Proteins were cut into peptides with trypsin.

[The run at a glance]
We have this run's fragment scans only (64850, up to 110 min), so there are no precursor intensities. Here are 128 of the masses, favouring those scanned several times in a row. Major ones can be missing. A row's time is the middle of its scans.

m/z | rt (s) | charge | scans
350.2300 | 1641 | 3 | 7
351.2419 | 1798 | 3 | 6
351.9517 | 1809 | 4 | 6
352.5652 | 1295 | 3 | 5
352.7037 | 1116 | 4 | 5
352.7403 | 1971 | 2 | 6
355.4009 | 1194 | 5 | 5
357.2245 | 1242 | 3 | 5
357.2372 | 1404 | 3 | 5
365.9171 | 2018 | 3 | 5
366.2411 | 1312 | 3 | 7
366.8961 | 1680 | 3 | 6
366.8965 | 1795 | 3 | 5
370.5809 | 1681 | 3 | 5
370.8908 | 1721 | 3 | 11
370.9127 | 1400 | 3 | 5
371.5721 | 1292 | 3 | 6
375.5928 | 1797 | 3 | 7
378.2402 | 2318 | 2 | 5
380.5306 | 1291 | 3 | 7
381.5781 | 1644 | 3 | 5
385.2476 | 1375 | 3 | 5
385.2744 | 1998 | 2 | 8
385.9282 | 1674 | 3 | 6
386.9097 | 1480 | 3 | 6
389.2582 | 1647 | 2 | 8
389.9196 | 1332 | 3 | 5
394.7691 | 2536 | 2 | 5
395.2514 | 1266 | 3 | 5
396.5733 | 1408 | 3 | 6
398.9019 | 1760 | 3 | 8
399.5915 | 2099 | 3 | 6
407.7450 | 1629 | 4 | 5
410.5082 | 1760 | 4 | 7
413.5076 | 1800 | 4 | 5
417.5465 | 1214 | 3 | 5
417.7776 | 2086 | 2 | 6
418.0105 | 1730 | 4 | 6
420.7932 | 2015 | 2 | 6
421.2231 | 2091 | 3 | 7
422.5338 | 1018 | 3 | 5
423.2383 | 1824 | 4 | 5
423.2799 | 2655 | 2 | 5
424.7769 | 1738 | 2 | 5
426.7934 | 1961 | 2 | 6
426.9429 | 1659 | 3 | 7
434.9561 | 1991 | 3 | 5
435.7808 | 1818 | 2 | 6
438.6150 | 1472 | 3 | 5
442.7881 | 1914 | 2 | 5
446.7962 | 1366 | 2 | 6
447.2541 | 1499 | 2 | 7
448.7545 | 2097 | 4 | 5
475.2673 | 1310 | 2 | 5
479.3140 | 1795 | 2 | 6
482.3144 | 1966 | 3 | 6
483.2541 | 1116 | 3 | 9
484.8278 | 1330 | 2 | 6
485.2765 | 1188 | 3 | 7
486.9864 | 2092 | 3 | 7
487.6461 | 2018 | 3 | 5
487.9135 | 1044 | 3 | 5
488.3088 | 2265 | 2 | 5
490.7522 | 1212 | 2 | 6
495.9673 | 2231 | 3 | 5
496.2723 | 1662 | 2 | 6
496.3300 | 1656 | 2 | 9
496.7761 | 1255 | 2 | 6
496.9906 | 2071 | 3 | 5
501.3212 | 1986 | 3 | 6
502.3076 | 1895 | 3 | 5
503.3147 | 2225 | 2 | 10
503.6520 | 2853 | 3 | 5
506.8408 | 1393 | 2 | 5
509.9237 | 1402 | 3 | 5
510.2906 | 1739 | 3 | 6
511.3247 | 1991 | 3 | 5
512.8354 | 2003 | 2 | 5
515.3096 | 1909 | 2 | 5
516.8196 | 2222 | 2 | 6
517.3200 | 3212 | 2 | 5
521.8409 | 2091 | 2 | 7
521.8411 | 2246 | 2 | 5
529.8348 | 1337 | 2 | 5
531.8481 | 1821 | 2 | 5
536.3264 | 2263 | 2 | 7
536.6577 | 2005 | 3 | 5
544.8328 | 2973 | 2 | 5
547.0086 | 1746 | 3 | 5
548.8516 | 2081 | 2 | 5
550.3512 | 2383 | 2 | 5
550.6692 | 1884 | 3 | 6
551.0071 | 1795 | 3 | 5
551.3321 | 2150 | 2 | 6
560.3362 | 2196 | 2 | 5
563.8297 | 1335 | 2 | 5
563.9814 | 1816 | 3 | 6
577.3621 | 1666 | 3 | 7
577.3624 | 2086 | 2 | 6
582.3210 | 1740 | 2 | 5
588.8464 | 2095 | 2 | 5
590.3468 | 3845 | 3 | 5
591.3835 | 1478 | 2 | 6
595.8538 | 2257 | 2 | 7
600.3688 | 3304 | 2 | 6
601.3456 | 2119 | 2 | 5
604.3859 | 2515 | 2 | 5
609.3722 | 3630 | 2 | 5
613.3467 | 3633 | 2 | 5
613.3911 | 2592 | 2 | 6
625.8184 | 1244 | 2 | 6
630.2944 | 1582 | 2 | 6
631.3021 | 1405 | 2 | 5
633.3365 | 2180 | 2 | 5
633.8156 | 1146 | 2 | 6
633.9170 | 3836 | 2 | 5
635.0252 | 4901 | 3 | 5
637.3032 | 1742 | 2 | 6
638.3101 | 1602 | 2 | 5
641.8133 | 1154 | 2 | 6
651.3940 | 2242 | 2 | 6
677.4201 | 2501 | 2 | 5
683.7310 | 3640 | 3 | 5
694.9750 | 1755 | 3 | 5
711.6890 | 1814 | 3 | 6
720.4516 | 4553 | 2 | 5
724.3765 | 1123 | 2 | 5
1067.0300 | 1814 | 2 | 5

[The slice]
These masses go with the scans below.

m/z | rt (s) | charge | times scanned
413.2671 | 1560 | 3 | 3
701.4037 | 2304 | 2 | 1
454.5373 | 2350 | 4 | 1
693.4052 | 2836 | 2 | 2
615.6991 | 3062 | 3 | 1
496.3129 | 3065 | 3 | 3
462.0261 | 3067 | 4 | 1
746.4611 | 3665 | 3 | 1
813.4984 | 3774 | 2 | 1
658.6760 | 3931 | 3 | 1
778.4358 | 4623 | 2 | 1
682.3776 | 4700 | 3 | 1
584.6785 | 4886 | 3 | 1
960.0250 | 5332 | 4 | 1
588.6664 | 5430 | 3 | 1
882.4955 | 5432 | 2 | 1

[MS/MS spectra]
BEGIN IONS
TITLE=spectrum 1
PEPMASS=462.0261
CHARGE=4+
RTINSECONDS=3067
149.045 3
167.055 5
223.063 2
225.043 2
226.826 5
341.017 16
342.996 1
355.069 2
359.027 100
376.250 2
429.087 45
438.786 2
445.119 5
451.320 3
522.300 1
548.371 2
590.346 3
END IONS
Peak assignments: 451.320 (y1), 522.300 (y6 2+), 376.250 (b1), 590.346 (b3)
Putative peptide: (tmtpro)-AVDLVAQQHQK(tmtpro), strong, 90%

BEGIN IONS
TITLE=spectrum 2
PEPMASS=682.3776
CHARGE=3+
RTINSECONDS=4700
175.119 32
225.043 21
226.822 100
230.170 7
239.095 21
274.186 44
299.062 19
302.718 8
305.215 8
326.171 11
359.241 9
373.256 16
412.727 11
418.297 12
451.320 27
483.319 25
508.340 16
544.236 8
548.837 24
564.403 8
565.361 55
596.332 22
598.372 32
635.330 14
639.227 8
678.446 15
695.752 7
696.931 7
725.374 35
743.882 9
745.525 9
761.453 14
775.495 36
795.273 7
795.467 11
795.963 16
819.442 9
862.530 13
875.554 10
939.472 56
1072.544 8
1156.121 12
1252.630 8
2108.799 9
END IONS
Peak assignments: 451.320 (y1), 508.340 (y2), 565.361 (y3), 678.446 (y4), 775.495 (y5), 862.530 (y6), 596.332 (b3), 725.374 (b4), 939.472 (b6), 1252.630 (b9-H2O), 305.215 (whole tag)
Putative peptide: (tmtpro)-AGYEVDMISPLGGK(tmtpro), very strong, 99%

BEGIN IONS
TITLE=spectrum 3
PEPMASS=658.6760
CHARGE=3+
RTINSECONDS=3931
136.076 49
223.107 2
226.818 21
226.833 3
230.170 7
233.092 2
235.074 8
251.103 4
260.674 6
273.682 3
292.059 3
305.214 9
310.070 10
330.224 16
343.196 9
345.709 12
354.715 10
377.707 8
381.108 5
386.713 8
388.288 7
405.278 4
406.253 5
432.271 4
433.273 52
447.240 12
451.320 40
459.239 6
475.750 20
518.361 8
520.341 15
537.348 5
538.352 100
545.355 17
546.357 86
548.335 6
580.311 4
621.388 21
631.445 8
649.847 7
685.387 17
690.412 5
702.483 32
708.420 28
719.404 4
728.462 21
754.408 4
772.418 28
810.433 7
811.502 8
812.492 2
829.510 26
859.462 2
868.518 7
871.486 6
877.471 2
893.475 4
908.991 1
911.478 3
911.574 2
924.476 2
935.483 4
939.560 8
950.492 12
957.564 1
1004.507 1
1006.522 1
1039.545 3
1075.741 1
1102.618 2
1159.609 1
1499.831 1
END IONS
Peak assignments: 451.320 (y1), 538.352 (y2), 685.387 (y3), 343.196 (y3 2+), 772.418 (y4), 386.713 (y4 2+), 935.483 (y5), 1006.522 (y6), 433.273 (b1), 546.357 (b2), 810.433 (b4), 911.478 (b5), 1039.545 (b7), 520.341 (y2-H2O), 260.674 (y2-H2O 2+), 621.388 (y3-CH4SO), 708.420 (y4-CH4SO), 754.408 (y4-H2O), 354.715 (y4-CH4SO 2+), 377.707 (y4-H2O 2+), 871.486 (y5-CH4SO), 459.239 (y5-H2O 2+), 893.475 (b5-H2O), 950.492 (b6-H2O), 405.278 (a1), 518.361 (a2), 631.445 (a3), 223.107 (internal-YS-CO), 233.092 (internal-YS-H2O), 235.074 (internal-SM(ox)), 251.103 (internal-YS), 292.059 (internal-C(triox)TG-H2O), 310.070 (internal-C(triox)TG), 381.108 (internal-C(triox)TGA), 136.076 (imm. Y), 305.214 (whole tag)
Putative peptide: (tmtpro)-QLIC(triox)TGAYSM(ox)SK(tmtpro), strong, 90%

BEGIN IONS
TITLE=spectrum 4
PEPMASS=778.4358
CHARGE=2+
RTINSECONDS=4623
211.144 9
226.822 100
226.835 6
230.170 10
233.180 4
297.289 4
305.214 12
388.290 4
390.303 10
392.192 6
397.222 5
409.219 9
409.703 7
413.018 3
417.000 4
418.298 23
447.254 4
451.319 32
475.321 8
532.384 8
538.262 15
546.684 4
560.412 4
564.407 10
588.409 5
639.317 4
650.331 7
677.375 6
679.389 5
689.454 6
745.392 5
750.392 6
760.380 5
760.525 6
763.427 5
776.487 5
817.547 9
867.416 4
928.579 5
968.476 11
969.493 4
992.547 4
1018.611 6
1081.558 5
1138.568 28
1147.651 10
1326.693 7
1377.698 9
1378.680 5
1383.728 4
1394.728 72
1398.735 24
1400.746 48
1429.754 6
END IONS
Peak assignments: 409.219 (y3), 538.262 (y4), 867.416 (y7), 968.476 (y8), 1081.558 (y9), 1138.568 (y10), 418.298 (b1), 475.321 (b2), 588.409 (b3), 689.454 (b4), 776.487 (b5), 1018.611 (b7), 1147.651 (b8), 392.192 (y3-NH3), 390.303 (a1), 560.412 (a3), 305.214 (whole tag)
Putative peptide: (tmtpro)-LGITSLEEYAR, very strong, 99%

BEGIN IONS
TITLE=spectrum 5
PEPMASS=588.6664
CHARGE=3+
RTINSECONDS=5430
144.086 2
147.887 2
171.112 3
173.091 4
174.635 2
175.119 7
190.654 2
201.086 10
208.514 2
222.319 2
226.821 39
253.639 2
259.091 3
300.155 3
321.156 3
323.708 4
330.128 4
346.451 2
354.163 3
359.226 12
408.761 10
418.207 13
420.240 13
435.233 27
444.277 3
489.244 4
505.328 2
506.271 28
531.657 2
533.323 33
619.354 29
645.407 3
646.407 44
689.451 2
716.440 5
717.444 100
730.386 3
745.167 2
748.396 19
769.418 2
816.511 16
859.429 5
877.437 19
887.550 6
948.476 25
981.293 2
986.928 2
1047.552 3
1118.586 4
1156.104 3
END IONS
Peak assignments: 175.119 (y1), 435.233 (y3), 506.271 (y4), 253.639 (y4 2+), 619.354 (y5), 748.396 (y6), 877.437 (y7), 948.476 (y8), 1047.552 (y9), 1118.586 (y10), 420.240 (b1), 533.323 (b2), 646.407 (b3), 717.444 (b4), 816.511 (b5), 887.550 (b6), 321.156 (y2-NH3), 418.207 (y3-NH3), 489.244 (y4-NH3), 730.386 (y6-H2O), 859.429 (y7-H2O), 505.328 (a2), 689.451 (a4), 171.112 (internal-AV), 173.091 (internal-AE-CO), 201.086 (internal-AE), 259.091 (internal-EE), 300.155 (internal-VAE), 330.128 (internal-AEE)
Putative peptide: (tmtpro)-DLLAVAEELAPYR, very strong, 99%

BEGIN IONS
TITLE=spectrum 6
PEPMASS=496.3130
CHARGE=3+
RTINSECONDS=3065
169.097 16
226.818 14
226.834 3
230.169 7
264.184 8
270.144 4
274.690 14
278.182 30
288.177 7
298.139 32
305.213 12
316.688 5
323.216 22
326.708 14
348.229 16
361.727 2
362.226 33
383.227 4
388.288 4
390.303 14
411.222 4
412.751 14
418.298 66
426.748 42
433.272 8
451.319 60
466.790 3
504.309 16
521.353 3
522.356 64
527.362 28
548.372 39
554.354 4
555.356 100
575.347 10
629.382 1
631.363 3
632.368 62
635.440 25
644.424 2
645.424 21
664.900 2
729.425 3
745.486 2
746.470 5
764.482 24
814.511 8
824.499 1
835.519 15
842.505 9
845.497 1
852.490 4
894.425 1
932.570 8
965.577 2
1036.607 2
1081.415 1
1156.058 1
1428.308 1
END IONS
Peak assignments: 451.319 (y1), 522.356 (y2), 635.440 (y3), 764.482 (y4), 835.519 (y5), 932.570 (y6), 466.790 (y6 2+), 418.298 (b1), 555.356 (b2), 278.182 (b2 2+), 326.708 (b3 2+), 362.226 (b4 2+), 852.490 (b5), 426.748 (b5 2+), 965.577 (b6), 1036.607 (b7), 746.470 (y4-H2O), 390.303 (a1), 527.362 (a2), 824.499 (a5), 169.097 (internal-PA), 298.139 (internal-PAE), 411.222 (internal-PAEI), 305.213 (whole tag)
Putative peptide: (tmtpro)-LHPAEIAK(tmtpro), very strong, 99%
Likely interfering peptide: (tmtpro)-QAAGPLPPK(tmtpro) [z=3] - 504.309 (b2), 548.372 (y2), 575.347 (b3), 632.368 (b4), 645.424 (y3), 729.425 (b5), 842.505 (b6)

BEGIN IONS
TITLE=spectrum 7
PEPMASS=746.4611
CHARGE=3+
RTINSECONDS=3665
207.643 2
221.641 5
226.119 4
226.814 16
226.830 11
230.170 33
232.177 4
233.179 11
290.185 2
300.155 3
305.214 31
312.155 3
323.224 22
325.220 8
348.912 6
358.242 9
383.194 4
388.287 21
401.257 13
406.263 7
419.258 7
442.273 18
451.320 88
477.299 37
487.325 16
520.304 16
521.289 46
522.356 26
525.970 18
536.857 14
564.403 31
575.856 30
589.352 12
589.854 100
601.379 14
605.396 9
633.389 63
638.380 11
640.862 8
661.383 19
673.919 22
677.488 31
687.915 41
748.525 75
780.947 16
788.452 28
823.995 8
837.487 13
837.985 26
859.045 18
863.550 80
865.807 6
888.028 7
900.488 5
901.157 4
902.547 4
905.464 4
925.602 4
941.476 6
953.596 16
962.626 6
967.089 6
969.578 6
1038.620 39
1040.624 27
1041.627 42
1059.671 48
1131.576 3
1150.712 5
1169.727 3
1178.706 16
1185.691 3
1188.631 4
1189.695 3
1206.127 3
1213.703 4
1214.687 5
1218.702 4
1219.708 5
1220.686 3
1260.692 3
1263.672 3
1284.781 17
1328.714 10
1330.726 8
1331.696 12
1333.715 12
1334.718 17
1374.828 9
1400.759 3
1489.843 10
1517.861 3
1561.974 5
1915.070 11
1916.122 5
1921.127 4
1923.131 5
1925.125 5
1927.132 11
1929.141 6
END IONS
Peak assignments: 451.320 (y1), 564.403 (y2), 677.488 (y3), 748.525 (y4), 863.550 (y5), 962.626 (y6), 1059.671 (y7), 1284.781 (y9), 859.045 (y10 2+), 406.263 (b1), 521.289 (b2), 953.596 (b3), 477.299 (b3 2+), 1178.706 (b5), 589.854 (b5 2+), 638.380 (b6 2+), 1374.828 (b7), 687.915 (b7 2+), 1489.843 (b8), 780.947 (b9 2+), 837.487 (b10 2+), 925.602 (a3), 1150.712 (a5), 226.119 (internal-PQ), 300.155 (internal-N(deam)AL), 312.155 (internal-PVN(deam)), 383.194 (internal-PVN(deam)A), 305.214 (whole tag), 837.985 (b10 2+ 13C)
Putative peptide: (tmtpro)-TDK(tmtpro)PQPVN(deam)ALLK(tmtpro), very strong, 99%

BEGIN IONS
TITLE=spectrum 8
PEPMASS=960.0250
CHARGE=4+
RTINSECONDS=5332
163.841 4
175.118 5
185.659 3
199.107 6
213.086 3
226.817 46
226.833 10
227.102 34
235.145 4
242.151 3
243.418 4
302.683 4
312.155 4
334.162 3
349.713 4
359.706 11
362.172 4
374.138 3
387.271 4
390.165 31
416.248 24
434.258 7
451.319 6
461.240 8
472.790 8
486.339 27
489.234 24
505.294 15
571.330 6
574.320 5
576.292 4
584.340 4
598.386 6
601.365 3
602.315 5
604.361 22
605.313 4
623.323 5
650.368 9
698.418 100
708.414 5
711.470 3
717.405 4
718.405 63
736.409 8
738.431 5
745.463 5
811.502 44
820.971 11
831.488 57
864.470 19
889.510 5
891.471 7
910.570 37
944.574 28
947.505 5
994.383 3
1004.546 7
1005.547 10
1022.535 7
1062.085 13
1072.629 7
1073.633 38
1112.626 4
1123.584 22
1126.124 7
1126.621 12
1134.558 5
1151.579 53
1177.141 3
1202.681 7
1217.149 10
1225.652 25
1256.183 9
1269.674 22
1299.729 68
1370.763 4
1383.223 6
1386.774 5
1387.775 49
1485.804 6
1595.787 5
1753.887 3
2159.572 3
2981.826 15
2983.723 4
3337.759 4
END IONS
Peak assignments: 175.118 (y1), 387.271 (y3), 486.339 (y4), 601.365 (y5), 698.418 (y6), 349.713 (y6 2+), 811.502 (y7), 910.570 (y8), 1073.633 (y9), 1202.681 (y10), 1299.729 (y11), 650.368 (y11 2+), 1485.804 (y13), 1225.652 (y22 2+), 1383.223 (y25 2+), 434.258 (b1), 505.294 (b2), 604.361 (b3), 718.405 (b4), 831.488 (b5), 944.574 (b6), 1072.629 (b7), 1387.775 (b10), 820.971 (b12 2+), 1005.547 (b16 2+), 1062.085 (b17 2+), 1126.124 (b18 2+), 1269.674 (b21 2+), 584.340 (y5-NH3), 1217.149 (y22-NH3 2+), 199.107 (internal-EP-CO), 213.086 (internal-DP), 227.102 (internal-EP), 242.151 (internal-IQ), 312.155 (internal-PDV), 390.165 (internal-PEY), 489.234 (internal-PEYV), 602.315 (internal-PEYVI), 623.323 (internal-PRPGQS), 1126.621 (b18 2+ 13C)
Putative peptide: (tmtpro)-EAVNLIQSLDPRPGQSIQTGEPEYVIPDVLVR, very strong, 99%

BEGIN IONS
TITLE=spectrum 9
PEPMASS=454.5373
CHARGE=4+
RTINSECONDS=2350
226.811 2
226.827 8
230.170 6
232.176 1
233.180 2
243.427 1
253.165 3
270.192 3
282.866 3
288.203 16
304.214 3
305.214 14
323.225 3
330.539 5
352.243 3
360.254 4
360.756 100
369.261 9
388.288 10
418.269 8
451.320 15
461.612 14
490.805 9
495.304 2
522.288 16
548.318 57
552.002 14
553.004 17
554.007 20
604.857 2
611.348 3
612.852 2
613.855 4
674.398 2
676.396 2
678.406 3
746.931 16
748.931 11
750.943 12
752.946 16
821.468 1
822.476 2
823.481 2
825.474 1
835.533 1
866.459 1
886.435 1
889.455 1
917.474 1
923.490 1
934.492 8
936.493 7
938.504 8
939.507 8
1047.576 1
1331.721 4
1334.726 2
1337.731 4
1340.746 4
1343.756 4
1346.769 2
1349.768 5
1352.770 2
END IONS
Peak assignments: 451.320 (y1), 304.214 (y2 2+), 360.756 (y3 2+), 835.533 (y4), 418.269 (y4 2+), 369.261 (b1 2+), 490.805 (b3 2+), 548.318 (b4 2+), 604.857 (b5 2+), 352.243 (y3-NH3 2+), 674.398 (b6-NH3 2+), 270.192 (internal-LR), 305.214 (whole tag)
Putative peptide: (tmtpro)-K(tmtpro)QDDLRK(tmtpro), very strong, 99%

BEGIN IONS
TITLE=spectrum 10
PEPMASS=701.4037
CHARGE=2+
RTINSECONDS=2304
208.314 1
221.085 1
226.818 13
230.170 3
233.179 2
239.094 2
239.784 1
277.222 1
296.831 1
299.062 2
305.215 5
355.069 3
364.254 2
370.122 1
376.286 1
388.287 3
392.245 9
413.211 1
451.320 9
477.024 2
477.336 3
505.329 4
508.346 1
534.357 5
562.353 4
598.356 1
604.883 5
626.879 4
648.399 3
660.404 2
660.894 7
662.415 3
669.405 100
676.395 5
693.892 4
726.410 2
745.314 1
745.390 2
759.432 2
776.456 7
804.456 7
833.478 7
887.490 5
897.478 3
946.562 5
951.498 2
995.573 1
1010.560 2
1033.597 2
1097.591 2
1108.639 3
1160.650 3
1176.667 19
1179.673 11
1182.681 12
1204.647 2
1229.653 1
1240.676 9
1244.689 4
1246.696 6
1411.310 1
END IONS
Peak assignments: 451.320 (y1), 598.356 (y2), 726.410 (y3), 897.478 (y5), 1010.560 (y6), 392.245 (b1), 505.329 (b2), 562.353 (b3), 676.395 (b4), 804.456 (b5), 951.498 (b6), 662.415 (y3-CH4SO), 833.478 (y5-CH4SO), 946.562 (y6-CH4SO), 887.490 (b6-CH4SO), 364.254 (a1), 477.336 (a2), 534.357 (a3), 648.399 (a4), 776.456 (a5), 669.405 (precursor-CH4SO 2+), 305.215 (whole tag)
Putative peptide: (tmtpro)-SIGNQM(ox)K(tmtpro), very strong, 99%

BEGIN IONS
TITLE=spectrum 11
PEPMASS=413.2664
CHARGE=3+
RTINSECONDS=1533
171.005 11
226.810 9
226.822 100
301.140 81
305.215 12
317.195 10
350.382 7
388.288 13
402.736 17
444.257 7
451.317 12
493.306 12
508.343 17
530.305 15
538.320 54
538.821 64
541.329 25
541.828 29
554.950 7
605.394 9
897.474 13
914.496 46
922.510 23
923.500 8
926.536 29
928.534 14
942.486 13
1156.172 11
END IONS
Peak assignments: none made
Putative peptide: no reliable match

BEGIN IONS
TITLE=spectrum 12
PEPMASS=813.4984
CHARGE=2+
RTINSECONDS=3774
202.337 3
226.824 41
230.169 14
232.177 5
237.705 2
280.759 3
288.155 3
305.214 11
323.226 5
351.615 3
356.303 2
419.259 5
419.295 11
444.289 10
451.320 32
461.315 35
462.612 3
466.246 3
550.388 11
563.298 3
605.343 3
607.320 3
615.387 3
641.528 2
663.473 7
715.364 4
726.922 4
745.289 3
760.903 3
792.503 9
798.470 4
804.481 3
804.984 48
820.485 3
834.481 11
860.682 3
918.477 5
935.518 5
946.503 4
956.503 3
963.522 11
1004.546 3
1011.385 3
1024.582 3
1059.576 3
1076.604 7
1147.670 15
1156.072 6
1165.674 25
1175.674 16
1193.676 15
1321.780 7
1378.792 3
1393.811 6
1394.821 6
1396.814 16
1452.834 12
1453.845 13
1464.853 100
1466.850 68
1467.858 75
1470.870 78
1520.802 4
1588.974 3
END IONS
Peak assignments: 451.320 (y1), 550.388 (y2), 663.473 (y3), 1165.674 (y7), 461.315 (b1), 834.481 (b4), 963.522 (b5), 1076.604 (b6), 1175.674 (b7), 1147.670 (y7-H2O), 946.503 (b5-NH3), 1059.576 (b6-NH3), 804.984 (precursor-NH3 2+), 715.364 (internal-PFEELV), 305.214 (whole tag)
Putative peptide: (tmtpro)-RPFEELVK(tmtpro), very strong, 99%

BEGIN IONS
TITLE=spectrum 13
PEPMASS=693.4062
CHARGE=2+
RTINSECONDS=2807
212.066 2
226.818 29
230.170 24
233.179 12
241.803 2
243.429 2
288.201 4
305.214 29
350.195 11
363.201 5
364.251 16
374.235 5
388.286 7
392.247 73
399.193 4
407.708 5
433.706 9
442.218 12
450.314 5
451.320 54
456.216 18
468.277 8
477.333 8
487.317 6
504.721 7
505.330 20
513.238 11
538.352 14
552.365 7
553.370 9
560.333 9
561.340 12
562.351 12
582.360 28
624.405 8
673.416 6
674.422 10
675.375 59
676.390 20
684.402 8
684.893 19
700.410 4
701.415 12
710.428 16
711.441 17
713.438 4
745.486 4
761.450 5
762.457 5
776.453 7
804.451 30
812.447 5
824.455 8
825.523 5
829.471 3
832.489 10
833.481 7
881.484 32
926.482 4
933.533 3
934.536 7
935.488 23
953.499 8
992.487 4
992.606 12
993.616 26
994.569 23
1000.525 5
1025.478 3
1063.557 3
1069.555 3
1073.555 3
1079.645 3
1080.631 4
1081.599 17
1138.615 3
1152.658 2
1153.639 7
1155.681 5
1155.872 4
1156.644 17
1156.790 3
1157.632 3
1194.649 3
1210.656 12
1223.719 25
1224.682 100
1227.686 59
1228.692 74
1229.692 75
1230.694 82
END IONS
Compared with scan 10, the neutral mass is about 15.99 Da lighter. Recurring here: scan 10's b1, b2, b3, b4, b5 and y1. Moved by the same mass: that scan's b6 to 935.488, y2 to 582.360, y3 to 710.428, y5 to 881.484, y6 to 994.569.
Peak assignments: 451.320 (y1), 582.360 (y2), 710.428 (y3), 824.455 (y4), 881.484 (y5), 994.569 (y6), 392.247 (b1), 505.330 (b2), 562.351 (b3), 676.390 (b4), 804.451 (b5), 935.488 (b6), 487.317 (b2-H2O), 364.251 (a1), 477.333 (a2), 776.453 (a5), 684.402 (precursor-H2O 2+), 684.893 (precursor-NH3 2+), 305.214 (whole tag)
Putative peptide: (tmtpro)-SIGNQMK(tmtpro), very strong, 99%

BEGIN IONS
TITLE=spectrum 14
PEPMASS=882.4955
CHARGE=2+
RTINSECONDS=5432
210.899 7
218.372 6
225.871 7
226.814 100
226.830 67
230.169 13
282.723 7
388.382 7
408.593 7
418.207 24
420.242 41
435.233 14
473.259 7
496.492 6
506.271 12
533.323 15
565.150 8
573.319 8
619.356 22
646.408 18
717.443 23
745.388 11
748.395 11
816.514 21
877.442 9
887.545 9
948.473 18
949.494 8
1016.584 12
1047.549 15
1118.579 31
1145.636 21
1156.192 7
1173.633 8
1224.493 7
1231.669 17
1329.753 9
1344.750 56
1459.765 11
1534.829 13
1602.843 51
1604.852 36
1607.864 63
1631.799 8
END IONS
Same neutral mass as scan 5, in a different charge state and at about the same time. The peaks in common include scan 5's y3, y4, y5, y6, y7, y8, y9 and y10.
Peak assignments: 435.233 (y3), 506.271 (y4), 619.356 (y5), 748.395 (y6), 877.442 (y7), 948.473 (y8), 1047.549 (y9), 1118.579 (y10), 1231.669 (y11), 1344.750 (y12), 420.242 (b1), 533.323 (b2), 646.408 (b3), 717.443 (b4), 816.514 (b5), 887.545 (b6), 1016.584 (b7), 1145.636 (b8), 1329.753 (b10), 418.207 (y3-NH3)
Putative peptide: (tmtpro)-DLLAVAEELAPYR, very strong, 99%

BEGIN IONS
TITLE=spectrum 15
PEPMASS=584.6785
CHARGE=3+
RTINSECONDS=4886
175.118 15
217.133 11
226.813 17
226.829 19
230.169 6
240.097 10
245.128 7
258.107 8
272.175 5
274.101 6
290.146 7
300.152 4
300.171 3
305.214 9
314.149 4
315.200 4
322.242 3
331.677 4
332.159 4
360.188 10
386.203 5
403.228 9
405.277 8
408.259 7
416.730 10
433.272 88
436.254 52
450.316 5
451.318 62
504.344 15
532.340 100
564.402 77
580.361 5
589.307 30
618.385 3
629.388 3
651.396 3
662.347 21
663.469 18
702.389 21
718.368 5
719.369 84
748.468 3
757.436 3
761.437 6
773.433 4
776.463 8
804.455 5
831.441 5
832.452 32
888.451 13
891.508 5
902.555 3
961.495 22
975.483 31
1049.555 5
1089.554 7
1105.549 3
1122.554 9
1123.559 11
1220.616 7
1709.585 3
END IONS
Peak assignments: 451.318 (y1), 564.402 (y2), 663.469 (y3), 436.254 (b1), 662.347 (b3), 719.369 (b4), 832.452 (b5), 961.495 (b6), 1089.554 (b7), 902.555 (y5-H2O), 408.259 (a1), 804.455 (a5), 300.152 (internal-EGL), 305.214 (whole tag)
Putative peptide: (tmtpro)-MPEGLEQVLK(tmtpro), very strong, 99%
Likely interfering peptide: (tmtpro)-QVPFSGEIWIDR [z=3] - 175.118 (y1), 290.146 (y2), 403.228 (y3), 532.340 (b2), 589.307 (y4), 629.388 (b3), 702.389 (y5), 776.463 (b4), 888.451 (y7), 975.483 (y8), 1049.555 (b7), 1122.554 (y9)

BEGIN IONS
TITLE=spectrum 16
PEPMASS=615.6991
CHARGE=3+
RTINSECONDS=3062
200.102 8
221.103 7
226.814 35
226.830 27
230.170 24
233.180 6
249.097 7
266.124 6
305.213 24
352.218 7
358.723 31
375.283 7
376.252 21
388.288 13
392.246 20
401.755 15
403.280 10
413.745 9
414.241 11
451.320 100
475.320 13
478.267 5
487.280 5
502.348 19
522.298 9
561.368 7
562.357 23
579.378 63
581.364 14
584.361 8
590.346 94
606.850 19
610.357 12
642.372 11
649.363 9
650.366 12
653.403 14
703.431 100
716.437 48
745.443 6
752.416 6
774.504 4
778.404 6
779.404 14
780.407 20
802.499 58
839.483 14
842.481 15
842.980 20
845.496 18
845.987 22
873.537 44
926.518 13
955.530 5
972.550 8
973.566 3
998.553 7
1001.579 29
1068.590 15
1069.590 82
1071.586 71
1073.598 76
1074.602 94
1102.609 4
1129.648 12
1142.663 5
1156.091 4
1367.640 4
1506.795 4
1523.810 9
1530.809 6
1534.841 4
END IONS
Same neutral mass as scan 1, at another charge and at about the same time. Recurring here: that scan's b1, b3, y1 and y6 2+.
Peak assignments: 451.320 (y1), 579.378 (y2), 716.437 (y3), 358.723 (y3 2+), 972.550 (y5), 522.298 (y6 2+), 1142.663 (y7), 376.252 (b1), 475.320 (b2), 590.346 (b3), 703.431 (b4), 802.499 (b5), 873.537 (b6), 1129.648 (b8), 561.368 (y2-H2O), 414.241 (y4-NH3 2+), 955.530 (y5-NH3), 478.267 (y5-NH3 2+), 562.357 (a3), 774.504 (a5), 200.102 (internal-AQ), 266.124 (internal-QH), 305.213 (whole tag)
Putative peptide: (tmtpro)-AVDLVAQQHQK(tmtpro), very strong, 99%

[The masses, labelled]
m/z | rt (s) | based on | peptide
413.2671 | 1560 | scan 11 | unknown
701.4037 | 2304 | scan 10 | (tmtpro)-SIGNQM(ox)K(tmtpro)
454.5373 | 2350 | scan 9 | (tmtpro)-K(tmtpro)QDDLRK(tmtpro)
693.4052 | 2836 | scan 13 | (tmtpro)-SIGNQMK(tmtpro)
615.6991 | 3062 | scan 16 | (tmtpro)-AVDLVAQQHQK(tmtpro)
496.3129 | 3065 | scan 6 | (tmtpro)-LHPAEIAK(tmtpro)
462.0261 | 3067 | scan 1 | (tmtpro)-AVDLVAQQHQK(tmtpro)
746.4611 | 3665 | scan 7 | (tmtpro)-TDK(tmtpro)PQPVN(deam)ALLK(tmtpro)
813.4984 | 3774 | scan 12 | (tmtpro)-RPFEELVK(tmtpro)
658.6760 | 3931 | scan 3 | (tmtpro)-QLIC(triox)TGAYSM(ox)SK(tmtpro)
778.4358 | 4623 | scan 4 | (tmtpro)-LGITSLEEYAR
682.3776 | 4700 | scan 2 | (tmtpro)-AGYEVDMISPLGGK(tmtpro)
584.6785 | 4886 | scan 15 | (tmtpro)-MPEGLEQVLK(tmtpro)
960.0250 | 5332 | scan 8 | (tmtpro)-EAVNLIQSLDPRPGQSIQTGEPEYVIPDVLVR
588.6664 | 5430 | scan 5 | (tmtpro)-DLLAVAEELAPYR
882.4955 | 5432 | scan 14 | (tmtpro)-DLLAVAEELAPYR